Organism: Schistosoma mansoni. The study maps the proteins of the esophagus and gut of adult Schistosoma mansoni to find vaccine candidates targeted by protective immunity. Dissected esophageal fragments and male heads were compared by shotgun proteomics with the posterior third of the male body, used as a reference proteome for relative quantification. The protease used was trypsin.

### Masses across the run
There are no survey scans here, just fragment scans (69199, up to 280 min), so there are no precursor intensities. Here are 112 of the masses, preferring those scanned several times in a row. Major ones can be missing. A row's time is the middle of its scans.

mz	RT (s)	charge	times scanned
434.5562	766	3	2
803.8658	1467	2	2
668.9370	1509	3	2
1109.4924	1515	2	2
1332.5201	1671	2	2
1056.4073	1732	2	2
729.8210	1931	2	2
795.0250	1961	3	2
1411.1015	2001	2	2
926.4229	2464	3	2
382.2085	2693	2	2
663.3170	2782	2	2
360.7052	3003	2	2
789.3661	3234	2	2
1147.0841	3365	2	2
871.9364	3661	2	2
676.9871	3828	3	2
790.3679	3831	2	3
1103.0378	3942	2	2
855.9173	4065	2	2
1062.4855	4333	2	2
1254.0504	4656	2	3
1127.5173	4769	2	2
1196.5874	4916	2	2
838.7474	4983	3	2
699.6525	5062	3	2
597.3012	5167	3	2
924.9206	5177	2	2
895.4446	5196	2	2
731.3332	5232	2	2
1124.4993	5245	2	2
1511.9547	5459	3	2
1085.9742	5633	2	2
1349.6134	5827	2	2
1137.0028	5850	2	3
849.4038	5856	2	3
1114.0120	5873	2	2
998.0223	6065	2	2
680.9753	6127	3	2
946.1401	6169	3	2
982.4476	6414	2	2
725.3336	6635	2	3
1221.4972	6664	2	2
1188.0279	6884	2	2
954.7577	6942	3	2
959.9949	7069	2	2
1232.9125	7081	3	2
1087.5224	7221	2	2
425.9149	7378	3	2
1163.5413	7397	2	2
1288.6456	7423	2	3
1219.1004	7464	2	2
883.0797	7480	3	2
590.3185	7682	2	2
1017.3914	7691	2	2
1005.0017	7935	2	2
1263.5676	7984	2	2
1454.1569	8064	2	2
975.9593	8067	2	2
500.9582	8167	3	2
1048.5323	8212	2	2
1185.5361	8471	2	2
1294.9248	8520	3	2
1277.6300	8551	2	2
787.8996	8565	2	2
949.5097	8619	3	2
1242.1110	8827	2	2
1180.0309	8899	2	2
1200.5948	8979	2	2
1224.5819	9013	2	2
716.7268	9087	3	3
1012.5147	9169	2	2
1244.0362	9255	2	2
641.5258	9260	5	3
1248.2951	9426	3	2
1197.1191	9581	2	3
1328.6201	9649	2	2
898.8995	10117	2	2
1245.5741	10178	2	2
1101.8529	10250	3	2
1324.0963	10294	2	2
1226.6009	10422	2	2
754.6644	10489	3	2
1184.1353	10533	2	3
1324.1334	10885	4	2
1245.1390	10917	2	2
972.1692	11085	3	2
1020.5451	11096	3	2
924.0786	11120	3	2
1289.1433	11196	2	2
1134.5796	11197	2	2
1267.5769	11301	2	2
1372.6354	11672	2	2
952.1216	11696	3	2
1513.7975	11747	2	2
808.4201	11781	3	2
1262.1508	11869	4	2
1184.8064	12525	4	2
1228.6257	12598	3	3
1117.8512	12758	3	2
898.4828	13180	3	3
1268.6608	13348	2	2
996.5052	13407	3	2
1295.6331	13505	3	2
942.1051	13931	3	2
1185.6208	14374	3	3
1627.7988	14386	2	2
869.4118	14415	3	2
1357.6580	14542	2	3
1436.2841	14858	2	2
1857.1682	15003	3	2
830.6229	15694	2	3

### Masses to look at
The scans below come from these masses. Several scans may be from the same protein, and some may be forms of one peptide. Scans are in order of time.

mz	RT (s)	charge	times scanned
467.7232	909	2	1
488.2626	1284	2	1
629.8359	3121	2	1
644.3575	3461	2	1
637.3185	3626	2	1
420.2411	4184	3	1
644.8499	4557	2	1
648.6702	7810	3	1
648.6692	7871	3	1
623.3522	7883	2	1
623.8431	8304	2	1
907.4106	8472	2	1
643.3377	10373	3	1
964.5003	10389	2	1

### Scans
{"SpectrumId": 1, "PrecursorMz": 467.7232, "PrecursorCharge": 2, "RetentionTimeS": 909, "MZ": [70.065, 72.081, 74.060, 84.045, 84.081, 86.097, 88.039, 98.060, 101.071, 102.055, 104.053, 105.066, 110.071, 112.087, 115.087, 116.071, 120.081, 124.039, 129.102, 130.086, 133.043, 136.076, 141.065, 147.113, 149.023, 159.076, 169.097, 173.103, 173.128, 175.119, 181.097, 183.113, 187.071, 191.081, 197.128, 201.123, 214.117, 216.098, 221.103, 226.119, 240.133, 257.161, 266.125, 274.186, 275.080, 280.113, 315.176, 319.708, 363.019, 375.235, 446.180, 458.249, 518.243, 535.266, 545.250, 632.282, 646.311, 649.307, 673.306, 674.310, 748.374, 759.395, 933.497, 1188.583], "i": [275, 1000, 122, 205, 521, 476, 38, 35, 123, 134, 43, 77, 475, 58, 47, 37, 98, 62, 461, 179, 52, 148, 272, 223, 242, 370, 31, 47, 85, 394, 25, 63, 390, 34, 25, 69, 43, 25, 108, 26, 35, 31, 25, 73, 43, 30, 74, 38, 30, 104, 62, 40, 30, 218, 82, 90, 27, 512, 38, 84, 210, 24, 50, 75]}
Assignments: y(1) +R at 175.119, y(2) +V at 274.186, y(3) +T at 375.235, y(4) +C(+57.02) at 535.266, y(5) +N at 649.307, y(6) +V at 748.374, b(2) +GE at 187.071, y(2)-NH3 at 257.161, y(4)-NH3 at 518.243, y(5)-NH3 at 632.282, a(2) at 159.076, Imm-V at 72.081, Imm-T at 74.060, Imm-E-H2O at 84.045, Imm-E at 102.055, Imm-R-NH3 at 112.087, Imm-C(cam) at 133.043
Peptide candidates:
#1 GEVNC(+57.02)TVR (99%)

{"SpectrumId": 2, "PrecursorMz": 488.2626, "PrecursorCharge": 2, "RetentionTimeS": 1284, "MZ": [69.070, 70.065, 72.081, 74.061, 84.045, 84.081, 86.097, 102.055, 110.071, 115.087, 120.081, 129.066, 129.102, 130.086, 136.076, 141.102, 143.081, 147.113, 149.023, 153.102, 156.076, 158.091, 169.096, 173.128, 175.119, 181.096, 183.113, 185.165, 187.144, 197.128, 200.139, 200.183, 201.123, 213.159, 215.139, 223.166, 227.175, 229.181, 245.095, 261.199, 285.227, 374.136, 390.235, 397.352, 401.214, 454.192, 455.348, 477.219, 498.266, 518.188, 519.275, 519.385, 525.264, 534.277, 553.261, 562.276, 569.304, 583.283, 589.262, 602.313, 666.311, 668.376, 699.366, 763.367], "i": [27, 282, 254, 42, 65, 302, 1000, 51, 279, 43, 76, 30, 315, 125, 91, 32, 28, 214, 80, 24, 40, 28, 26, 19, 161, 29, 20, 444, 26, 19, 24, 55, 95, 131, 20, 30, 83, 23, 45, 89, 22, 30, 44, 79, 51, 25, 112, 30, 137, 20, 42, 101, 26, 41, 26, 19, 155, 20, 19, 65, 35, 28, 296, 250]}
Assignments: y(1) +K at 147.113, y(4) +SGV at 390.235, y(5) +E at 519.275, y(6) +M(+15.99) at 666.311, y(7) +P at 763.367, b(2) +IV at 213.159, y(1)-H2O at 129.102, y(1)-NH3 at 130.086, y(6)-CH4SO at 602.313, y(7)-CH4SO at 699.366, a(2) at 185.165, int(VP) at 197.128, int(PM(+15.99)) at 245.095, int(PM(+15.99)E) at 374.136, int(PM(+15.99)ESG) at 518.188, Imm-P at 70.065, Imm-V at 72.081, Imm-E-H2O at 84.045, Imm-K-NH3 at 84.081, Imm-L/I at 86.097, Imm-E at 102.055
Peptide candidates:
#1 IVPM(+15.99)ESGVK (99%)

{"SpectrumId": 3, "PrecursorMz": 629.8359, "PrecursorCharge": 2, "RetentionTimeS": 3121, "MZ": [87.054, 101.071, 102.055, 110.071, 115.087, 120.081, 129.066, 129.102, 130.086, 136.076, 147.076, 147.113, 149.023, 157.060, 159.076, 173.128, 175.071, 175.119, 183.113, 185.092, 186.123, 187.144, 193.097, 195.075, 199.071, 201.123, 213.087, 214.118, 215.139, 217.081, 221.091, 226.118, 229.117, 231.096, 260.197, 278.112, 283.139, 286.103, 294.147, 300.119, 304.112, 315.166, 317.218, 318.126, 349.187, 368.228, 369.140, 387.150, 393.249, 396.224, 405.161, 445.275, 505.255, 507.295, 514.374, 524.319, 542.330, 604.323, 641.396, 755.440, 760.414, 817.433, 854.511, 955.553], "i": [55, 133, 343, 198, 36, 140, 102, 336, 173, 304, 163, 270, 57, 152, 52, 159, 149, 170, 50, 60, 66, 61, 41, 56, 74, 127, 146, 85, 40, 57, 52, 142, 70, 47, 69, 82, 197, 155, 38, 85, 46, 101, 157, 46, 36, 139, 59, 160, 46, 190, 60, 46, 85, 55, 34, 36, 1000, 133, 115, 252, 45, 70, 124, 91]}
Assignments: y(1) +K at 147.113, y(2) +I at 260.197, y(3) +G at 317.218, y(4) +Q at 445.275, y(5) +P at 542.330, y(6) +V at 641.396, y(7) +N at 755.440, y(8) +V at 854.511, y(9) +T at 955.553, b(2) +SS at 175.071, b(3) +E at 304.112, b(4) +T at 405.161, y(1)-H2O at 129.102, y(1)-NH3 at 130.086, b(2)-H2O at 157.060, b(3)-H2O at 286.103, b(4)-H2O at 387.150, a(2) at 147.076, int(TV-CO) at 173.128, int(TV-H2O) at 183.113, int(VN-CO) at 186.123, int(SE-H2O) at 199.071, int(TV) at 201.123, int(ET-H2O) at 213.087, int(VN) at 214.118, int(SE) at 217.081, int(PQ) at 226.118, int(ET) at 231.096, int(PQG) at 283.139, int(TVN) at 315.166, int(PQGI) at 396.224, Imm-N at 87.054, Imm-Q at 101.071, Imm-E at 102.055
Peptide candidates:
#1 SSETVNVPQGIK (99%)

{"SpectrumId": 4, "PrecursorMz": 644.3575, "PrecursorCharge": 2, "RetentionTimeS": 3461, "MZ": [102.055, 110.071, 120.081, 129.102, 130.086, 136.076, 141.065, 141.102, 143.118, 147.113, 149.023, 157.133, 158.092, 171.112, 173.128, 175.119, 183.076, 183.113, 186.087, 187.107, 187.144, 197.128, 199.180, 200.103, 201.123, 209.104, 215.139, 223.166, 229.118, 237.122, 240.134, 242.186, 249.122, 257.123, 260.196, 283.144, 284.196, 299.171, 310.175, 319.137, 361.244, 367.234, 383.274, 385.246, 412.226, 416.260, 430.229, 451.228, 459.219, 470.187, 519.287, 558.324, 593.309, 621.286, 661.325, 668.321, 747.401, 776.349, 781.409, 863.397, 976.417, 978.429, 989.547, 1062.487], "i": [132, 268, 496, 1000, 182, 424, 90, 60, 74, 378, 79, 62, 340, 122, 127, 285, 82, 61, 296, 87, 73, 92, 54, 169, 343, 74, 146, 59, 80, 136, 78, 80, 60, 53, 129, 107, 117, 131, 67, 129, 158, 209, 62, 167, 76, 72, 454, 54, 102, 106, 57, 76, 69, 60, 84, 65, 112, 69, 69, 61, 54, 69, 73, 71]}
Assignments: y(1) +K at 147.113, y(4) +PGE at 430.229, y(5) +K at 558.324, y(9) at 989.547, b(2) +NA at 186.087, b(3) +L at 299.171, y(1)-H2O at 129.102, y(1)-NH3 at 130.086, a(2) at 158.092, int(NGF) at 319.137, Imm-E at 102.055, Imm-F at 120.081
Peptide candidates:
#1 NALNGFLKPGEK (90%)

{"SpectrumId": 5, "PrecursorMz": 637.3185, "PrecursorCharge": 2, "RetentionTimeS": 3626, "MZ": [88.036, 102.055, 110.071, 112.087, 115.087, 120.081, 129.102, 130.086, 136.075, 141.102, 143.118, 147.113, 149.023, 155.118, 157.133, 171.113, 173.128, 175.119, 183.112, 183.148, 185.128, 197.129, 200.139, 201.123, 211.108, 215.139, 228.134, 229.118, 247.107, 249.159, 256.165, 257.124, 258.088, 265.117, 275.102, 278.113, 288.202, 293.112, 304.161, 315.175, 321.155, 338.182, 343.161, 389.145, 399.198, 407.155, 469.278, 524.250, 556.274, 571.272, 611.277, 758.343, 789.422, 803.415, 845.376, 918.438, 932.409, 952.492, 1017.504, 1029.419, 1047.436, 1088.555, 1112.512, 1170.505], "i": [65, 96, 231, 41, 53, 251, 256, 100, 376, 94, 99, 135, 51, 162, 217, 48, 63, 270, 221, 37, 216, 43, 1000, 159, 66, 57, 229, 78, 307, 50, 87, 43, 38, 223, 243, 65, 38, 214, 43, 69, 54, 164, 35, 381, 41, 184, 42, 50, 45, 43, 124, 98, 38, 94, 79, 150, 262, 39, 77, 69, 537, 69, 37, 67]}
Assignments: no assignments
Peptide candidates: unknown
Several fragments fit a peptide of similar m/z: NIDSSFSGEYR (2+), giving y(1) at 175.119, b(2) at 228.134, y(2) at 338.182, b(3) at 343.161, y(4) at 524.250, y(5) at 611.277, y(6) at 758.343, y(7) at 845.376, y(8) at 932.409, y(9) at 1047.436

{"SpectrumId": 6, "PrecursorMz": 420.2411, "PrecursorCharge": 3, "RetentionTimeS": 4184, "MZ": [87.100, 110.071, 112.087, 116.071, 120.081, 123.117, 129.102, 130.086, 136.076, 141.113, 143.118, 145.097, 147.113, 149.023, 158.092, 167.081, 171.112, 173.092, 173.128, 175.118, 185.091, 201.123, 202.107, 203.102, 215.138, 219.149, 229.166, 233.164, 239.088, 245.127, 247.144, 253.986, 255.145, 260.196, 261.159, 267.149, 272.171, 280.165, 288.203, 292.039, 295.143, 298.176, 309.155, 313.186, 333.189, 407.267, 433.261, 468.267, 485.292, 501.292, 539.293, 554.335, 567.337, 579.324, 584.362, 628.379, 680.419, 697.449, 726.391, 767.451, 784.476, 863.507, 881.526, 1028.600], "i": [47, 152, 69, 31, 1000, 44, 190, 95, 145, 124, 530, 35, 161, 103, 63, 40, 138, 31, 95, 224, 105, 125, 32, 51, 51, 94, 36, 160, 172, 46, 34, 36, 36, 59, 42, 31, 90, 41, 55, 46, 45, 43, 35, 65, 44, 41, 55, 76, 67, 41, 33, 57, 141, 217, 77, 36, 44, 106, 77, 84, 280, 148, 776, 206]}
Assignments: no assignments
Peptide candidates: unknown

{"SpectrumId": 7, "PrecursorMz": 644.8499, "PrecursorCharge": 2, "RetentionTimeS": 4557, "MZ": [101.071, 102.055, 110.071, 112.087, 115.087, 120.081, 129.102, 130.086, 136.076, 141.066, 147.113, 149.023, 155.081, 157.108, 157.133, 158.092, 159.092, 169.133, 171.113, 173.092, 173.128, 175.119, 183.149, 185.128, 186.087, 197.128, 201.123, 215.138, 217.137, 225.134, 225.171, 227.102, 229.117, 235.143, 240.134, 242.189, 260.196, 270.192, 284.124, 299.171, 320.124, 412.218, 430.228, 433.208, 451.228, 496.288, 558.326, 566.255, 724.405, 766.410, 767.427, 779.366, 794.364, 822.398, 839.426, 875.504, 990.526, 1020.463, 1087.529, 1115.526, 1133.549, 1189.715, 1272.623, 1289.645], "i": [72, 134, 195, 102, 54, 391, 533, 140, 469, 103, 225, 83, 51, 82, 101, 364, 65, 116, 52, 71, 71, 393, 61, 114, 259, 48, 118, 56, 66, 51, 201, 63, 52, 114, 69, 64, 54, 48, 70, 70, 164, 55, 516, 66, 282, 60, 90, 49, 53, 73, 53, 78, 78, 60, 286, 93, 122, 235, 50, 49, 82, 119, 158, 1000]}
Against scan 4, this peptide measures about 0.98 Da heavier. Shared peaks include scan 4's b(2), b(3), y(1), y(4) and y(5). Moved by the same mass: scan 4's y(9) to 990.526.
Assignments: y(1) +K at 147.113, y(4) +PGE at 430.228, y(5) +K at 558.326, y(8) +GFL at 875.504, y(9) +N(+0.98) at 990.526, b(2) +NA at 186.087, b(3) +L at 299.171, y(1)-H2O at 129.102, y(1)-NH3 at 130.086, y(4)-H2O at 412.218, a(2) at 158.092, int(PGE) at 284.124, int(N(+0.98)GF) at 320.124, int(LN(+0.98)GF) at 433.208, Imm-E at 102.055, Imm-F at 120.081
Peptide candidates:
#1 NALN(+0.98)GFLKPGEK (99%)

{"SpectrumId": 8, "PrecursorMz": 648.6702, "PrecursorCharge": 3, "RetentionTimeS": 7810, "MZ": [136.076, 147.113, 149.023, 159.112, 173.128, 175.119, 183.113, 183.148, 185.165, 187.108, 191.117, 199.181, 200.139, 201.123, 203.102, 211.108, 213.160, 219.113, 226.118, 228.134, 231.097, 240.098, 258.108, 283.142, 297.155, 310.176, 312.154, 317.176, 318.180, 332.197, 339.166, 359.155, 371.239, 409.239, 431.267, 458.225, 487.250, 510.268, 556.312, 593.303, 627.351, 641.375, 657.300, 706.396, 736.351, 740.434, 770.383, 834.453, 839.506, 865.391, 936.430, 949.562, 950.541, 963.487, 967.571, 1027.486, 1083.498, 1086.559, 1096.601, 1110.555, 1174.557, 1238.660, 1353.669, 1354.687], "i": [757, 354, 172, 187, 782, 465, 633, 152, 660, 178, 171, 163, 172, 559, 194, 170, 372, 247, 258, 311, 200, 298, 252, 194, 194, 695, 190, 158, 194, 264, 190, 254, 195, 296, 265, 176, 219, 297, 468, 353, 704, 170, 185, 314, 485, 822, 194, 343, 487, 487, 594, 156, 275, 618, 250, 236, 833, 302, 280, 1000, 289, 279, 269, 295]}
Assignments: y(1) +R at 175.119, y(4) +TAY at 510.268, y(5) +M(+15.99) at 657.300, y(6) +I at 770.383, y(8) +EQ at 1027.486, y(9) +F at 1174.557, b(2) +IN at 228.134, y(5)-CH4SO at 593.303, y(8)-CH4SO at 963.487, y(9)-CH4SO at 1110.555, y(10)-CH4SO at 1238.660, y(11)-CH4SO at 1353.669, b(2)-NH3 at 211.108, b(3)-H2O at 297.155, a(2) at 200.139, Imm-Y at 136.076
Peptide candidates:
#1 INSVIDKFEQIM(+15.99)TAYR (90%)

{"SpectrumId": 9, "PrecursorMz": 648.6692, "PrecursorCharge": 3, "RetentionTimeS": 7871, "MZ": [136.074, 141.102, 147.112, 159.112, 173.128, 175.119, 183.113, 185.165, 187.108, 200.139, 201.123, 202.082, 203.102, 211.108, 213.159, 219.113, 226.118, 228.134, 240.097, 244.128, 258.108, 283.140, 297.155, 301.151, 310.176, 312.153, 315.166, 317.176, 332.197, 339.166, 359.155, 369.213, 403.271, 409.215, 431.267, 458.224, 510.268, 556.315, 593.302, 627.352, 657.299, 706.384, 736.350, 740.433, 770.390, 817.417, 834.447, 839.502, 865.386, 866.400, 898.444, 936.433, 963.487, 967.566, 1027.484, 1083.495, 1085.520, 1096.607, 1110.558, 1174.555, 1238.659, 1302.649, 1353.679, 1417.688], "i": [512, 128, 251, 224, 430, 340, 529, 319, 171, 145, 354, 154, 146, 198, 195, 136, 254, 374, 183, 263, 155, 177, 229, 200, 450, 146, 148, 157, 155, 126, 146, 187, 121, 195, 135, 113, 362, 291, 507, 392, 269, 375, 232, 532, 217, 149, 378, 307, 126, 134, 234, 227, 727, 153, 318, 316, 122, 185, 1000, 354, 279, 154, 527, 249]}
The same precursor as scan 8. Shared peaks include that scan's b(2), y(1), y(4), y(5), y(6), y(8) and y(9).
Assignments: y(1) +R at 175.119, y(3) +AY at 409.215, y(4) +T at 510.268, y(5) +M(+15.99) at 657.299, y(6) +I at 770.390, y(7) +Q at 898.444, y(8) +E at 1027.484, y(9) +F at 1174.555, y(10) +K at 1302.649, y(11) +D at 1417.688, b(2) +IN at 228.134, b(3) +S at 315.166, y(5)-CH4SO at 593.302, y(6)-CH4SO at 706.384, y(7)-CH4SO at 834.447, y(8)-CH4SO at 963.487, y(9)-CH4SO at 1110.558, y(10)-CH4SO at 1238.659, y(11)-CH4SO at 1353.679, b(2)-NH3 at 211.108, b(3)-H2O at 297.155, a(2) at 200.139, int(NSV-H2O) at 283.140, int(NSV) at 301.151, Imm-Y at 136.074
Peptide candidates:
#1 INSVIDKFEQIM(+15.99)TAYR (99%)

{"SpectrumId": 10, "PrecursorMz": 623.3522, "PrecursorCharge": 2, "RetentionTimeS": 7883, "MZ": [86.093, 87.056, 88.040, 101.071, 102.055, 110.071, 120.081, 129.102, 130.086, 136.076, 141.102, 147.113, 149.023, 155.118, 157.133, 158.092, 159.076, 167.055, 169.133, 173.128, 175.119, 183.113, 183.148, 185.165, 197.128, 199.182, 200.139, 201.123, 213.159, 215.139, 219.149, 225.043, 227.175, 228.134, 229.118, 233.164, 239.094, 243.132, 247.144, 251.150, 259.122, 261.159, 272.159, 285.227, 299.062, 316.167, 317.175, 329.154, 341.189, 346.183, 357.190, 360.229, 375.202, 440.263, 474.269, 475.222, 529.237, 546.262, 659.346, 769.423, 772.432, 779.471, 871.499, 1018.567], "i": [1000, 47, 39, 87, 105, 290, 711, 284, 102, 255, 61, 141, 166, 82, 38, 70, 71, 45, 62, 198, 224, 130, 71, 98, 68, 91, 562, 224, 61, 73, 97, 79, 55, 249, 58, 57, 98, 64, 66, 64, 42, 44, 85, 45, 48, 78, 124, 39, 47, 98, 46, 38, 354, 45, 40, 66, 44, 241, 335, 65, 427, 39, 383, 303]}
Assignments: y(1) +R at 175.119, y(3) +NG at 346.183, y(4) +E at 475.222, y(5) +A at 546.262, y(6) +L at 659.346, y(7) +I at 772.432, y(8) +V at 871.499, y(9) +F at 1018.567, b(2) +NL at 228.134, b(3) +F at 375.202, b(4) +V at 474.269, y(1)-NH3 at 158.092, y(3)-NH3 at 329.154, y(5)-NH3 at 529.237, b(3)-H2O at 357.190, a(1) at 87.056, a(2) at 200.139, int(VI-CO) at 185.165, int(IL-CO) at 199.182, int(VI) at 213.159, int(FV-CO) at 219.149, int(IL) at 227.175, int(LF-CO) at 233.164, int(FV) at 247.144, int(LF) at 261.159, int(LFV) at 360.229, Imm-E at 102.055, Imm-F at 120.081
Peptide candidates:
#1 NLFVILAENGR (99%)

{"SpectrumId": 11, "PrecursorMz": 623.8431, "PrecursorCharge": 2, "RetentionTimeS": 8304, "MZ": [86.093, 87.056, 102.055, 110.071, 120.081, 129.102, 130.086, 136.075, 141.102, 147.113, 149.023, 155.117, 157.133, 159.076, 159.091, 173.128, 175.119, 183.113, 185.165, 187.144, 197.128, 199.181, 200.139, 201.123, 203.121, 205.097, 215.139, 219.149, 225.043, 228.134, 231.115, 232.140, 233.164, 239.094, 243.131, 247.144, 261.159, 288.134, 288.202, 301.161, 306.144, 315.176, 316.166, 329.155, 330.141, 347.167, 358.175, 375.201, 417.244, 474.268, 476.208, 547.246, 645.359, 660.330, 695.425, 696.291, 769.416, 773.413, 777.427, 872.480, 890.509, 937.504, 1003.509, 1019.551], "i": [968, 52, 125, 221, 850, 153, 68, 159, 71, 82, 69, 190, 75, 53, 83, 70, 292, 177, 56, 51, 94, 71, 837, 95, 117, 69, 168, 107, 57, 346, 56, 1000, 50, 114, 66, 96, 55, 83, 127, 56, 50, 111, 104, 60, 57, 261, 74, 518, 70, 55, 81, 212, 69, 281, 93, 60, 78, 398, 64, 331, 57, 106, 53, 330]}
Compared with scan 10, the neutral mass is about 0.98 Da heavier. The peaks in common include that scan's b(2), b(3), b(4) and y(1). Shifted by that mass: that scan's y(3) to 347.167, y(4) to 476.208, y(5) to 547.246, y(6) to 660.330, y(7) to 773.413.
Assignments: y(1) +R at 175.119, y(2) +G at 232.140, y(3) +N(+0.98) at 347.167, y(4) +E at 476.208, y(5) +A at 547.246, y(6) +L at 660.330, y(7) +I at 773.413, y(8) +V at 872.480, y(9) +F at 1019.551, b(2) +NL at 228.134, b(3) +F at 375.201, b(4) +V at 474.268, y(3)-H2O at 329.155, y(3)-NH3 at 330.141, b(3)-NH3 at 358.175, a(1) at 87.056, a(2) at 200.139, int(FV-CO) at 219.149, int(LF-CO) at 233.164, int(FV) at 247.144, int(LF) at 261.159, Imm-E at 102.055, Imm-F at 120.081
Peptide candidates:
#1 NLFVILAEN(+0.98)GR (99%)

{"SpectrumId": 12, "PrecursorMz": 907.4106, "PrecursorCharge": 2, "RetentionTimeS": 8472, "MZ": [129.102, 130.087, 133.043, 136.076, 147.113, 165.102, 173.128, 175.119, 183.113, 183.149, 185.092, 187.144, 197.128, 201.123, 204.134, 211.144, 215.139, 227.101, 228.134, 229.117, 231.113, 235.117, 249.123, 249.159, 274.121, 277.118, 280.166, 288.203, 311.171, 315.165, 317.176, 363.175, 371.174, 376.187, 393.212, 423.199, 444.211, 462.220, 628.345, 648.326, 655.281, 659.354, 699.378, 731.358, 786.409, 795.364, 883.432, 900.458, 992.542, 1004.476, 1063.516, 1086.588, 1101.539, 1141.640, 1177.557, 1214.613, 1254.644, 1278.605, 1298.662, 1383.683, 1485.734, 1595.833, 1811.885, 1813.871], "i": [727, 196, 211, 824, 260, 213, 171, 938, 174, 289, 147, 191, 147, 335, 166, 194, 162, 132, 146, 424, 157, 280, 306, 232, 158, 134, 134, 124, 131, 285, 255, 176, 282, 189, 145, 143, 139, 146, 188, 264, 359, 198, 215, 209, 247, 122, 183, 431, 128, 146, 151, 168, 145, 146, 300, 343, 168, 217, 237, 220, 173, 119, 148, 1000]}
Assignments: y(1) +K at 147.113, y(2) +G at 204.134, y(4) +EE at 462.220, y(6) +SV at 648.326, y(7) +M(+15.99) at 795.364, y(11) at 1278.605, b(2) +ID at 229.117, b(3) +F at 376.187, y(1)-H2O at 129.102, y(1)-NH3 at 130.087, y(3)-H2O at 315.165, y(4)-H2O at 444.211, y(7)-CH4SO at 731.358, y(9)-CH4SO at 1004.476, y(11)-CH4SO at 1214.613, a(2) at 201.123, Imm-C(cam) at 133.043
Peptide candidates:
#1 IDFC(+57.02)PLC(+57.02)LM(+15.99)SVEEGK (99%)

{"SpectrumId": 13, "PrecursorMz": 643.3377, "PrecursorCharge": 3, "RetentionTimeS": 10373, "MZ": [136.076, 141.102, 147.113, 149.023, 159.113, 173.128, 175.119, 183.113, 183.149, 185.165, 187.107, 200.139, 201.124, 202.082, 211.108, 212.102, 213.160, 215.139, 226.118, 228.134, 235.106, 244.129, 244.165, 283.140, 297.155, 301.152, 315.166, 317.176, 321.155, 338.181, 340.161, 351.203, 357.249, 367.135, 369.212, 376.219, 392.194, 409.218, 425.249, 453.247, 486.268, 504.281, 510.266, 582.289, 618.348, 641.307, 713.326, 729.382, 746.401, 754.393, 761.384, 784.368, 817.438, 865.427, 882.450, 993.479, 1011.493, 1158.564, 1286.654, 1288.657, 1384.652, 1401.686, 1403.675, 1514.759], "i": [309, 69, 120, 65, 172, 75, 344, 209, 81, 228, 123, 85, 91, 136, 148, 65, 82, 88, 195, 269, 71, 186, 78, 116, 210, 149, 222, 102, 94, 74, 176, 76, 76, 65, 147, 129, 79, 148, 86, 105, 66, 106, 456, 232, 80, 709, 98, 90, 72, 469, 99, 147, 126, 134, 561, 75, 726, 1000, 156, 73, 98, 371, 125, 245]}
Against scan 9, the neutral mass is about 15.99 Da lighter. Recurring here: that scan's b(2), b(3), y(1), y(3) and y(4). Moved by the same mass: scan 9's y(5) to 641.307, y(6) to 754.393, y(7) to 882.450, y(8) to 1011.493, y(9) to 1158.564.
Assignments: y(1) +R at 175.119, y(2) +Y at 338.181, y(3) +A at 409.218, y(4) +T at 510.266, y(5) +M at 641.307, y(5)^2+ at 321.155, y(6) +I at 754.393, y(7) +Q at 882.450, y(8) +E at 1011.493, y(9) +F at 1158.564, y(10) +K at 1286.654, y(11) +D at 1401.686, y(12) +I at 1514.759, b(2) +IN at 228.134, b(3) +S at 315.166, y(3)-NH3 at 392.194, y(7)-NH3 at 865.427, y(8)-H2O at 993.479, y(11)-NH3 at 1384.652, b(2)-NH3 at 211.108, b(3)-H2O at 297.155, a(2) at 200.139, int(SV-CO) at 159.113, int(VI-CO) at 185.165, int(SV) at 187.107, int(NS) at 202.082, int(VI) at 213.160, int(AY) at 235.106, int(DK) at 244.129, int(NSV-H2O) at 283.140, int(NSV) at 301.152, int(IDKF) at 504.281, Imm-Y at 136.076
Peptide candidates:
#1 INSVIDKFEQIMTAYR (99%)

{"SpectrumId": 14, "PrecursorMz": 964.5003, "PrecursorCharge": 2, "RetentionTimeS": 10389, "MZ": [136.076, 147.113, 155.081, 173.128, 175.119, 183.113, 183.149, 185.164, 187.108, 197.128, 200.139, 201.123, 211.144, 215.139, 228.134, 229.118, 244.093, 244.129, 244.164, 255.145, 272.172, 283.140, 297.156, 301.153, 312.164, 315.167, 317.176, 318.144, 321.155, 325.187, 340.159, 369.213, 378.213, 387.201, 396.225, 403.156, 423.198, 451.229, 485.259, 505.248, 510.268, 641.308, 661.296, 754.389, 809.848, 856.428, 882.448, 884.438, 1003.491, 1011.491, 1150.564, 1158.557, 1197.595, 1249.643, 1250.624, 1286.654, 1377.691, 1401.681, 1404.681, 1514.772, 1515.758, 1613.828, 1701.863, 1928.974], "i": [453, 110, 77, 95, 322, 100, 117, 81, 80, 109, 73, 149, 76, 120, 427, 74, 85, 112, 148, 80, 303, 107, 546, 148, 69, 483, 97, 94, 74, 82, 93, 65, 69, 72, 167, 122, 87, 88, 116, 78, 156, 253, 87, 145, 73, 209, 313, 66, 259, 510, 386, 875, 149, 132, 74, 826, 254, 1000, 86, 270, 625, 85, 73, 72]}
The same neutral mass as scan 13, at another charge and at about the same time. Recurring here: scan 13's y(5), y(6), y(7), y(8), y(9), y(10), y(11) and y(12).
Assignments: y(1) +R at 175.119, y(4) +TAY at 510.268, y(5) +M at 641.308, y(6) +I at 754.389, y(7) +Q at 882.448, y(8) +E at 1011.491, y(9) +F at 1158.557, y(10) +K at 1286.654, y(11) +D at 1401.681, y(12) +I at 1514.772, y(13) +V at 1613.828, b(2) +IN at 228.134, b(3) +S at 315.167, y(2)-NH3 at 321.155, b(3)-H2O at 297.156, b(4)-H2O at 396.225, a(2) at 200.139, int(SV) at 187.108, int(ID-CO) at 201.123, int(ID) at 229.118, int(DK) at 244.129, int(NSV-H2O) at 283.140, int(NSV) at 301.153, Imm-Y at 136.076
Peptide candidates:
#1 INSVIDKFEQIMTAYR (99%)

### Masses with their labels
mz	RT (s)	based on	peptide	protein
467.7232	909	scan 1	GEVNC(+57.02)TVR	Oligomycin sensitivity conferral protein (G4LWT1)
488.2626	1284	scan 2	IVPM(+15.99)ESGVK	Large ribosomal subunit protein uL6 (G4VG38)
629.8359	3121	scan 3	SSETVNVPQGIK	Large ribosomal subunit protein uL6 (G4VG38)
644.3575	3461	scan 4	NALNGFLKPGEK	Oligomycin sensitivity conferral protein (G4LWT1)
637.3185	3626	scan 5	not assigned	-
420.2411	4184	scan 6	not assigned	-
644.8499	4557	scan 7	NALN(+0.98)GFLKPGEK	Oligomycin sensitivity conferral protein (G4LWT1)
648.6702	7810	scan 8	INSVIDKFEQIM(+15.99)TAYR	Oligomycin sensitivity conferral protein (G4LWT1)
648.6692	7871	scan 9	INSVIDKFEQIM(+15.99)TAYR	Oligomycin sensitivity conferral protein (G4LWT1)
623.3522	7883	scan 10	NLFVILAENGR	Oligomycin sensitivity conferral protein (G4LWT1)
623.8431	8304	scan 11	NLFVILAEN(+0.98)GR	Oligomycin sensitivity conferral protein (G4LWT1)
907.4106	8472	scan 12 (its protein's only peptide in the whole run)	IDFC(+57.02)PLC(+57.02)LM(+15.99)SVEEGK	Saposin B-type domain-containing protein (A0A3Q0KMS2) (rests on one peptide)
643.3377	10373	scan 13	INSVIDKFEQIMTAYR	Oligomycin sensitivity conferral protein (G4LWT1)
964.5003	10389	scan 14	INSVIDKFEQIMTAYR	Oligomycin sensitivity conferral protein (G4LWT1)

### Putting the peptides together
- Scans 1, 4, 7, 8, 9, 10, 11, 13 and 14: 4 peptides of Oligomycin sensitivity conferral protein (G4LWT1). These scans cover residues 99-109, 113-136 and 151-162 of its 205 residues.
- Scans 2 and 3: 2 peptides of Large ribosomal subunit protein uL6 (G4VG38). These scans cover residues 6-17 and 122-130 of its 186 residues.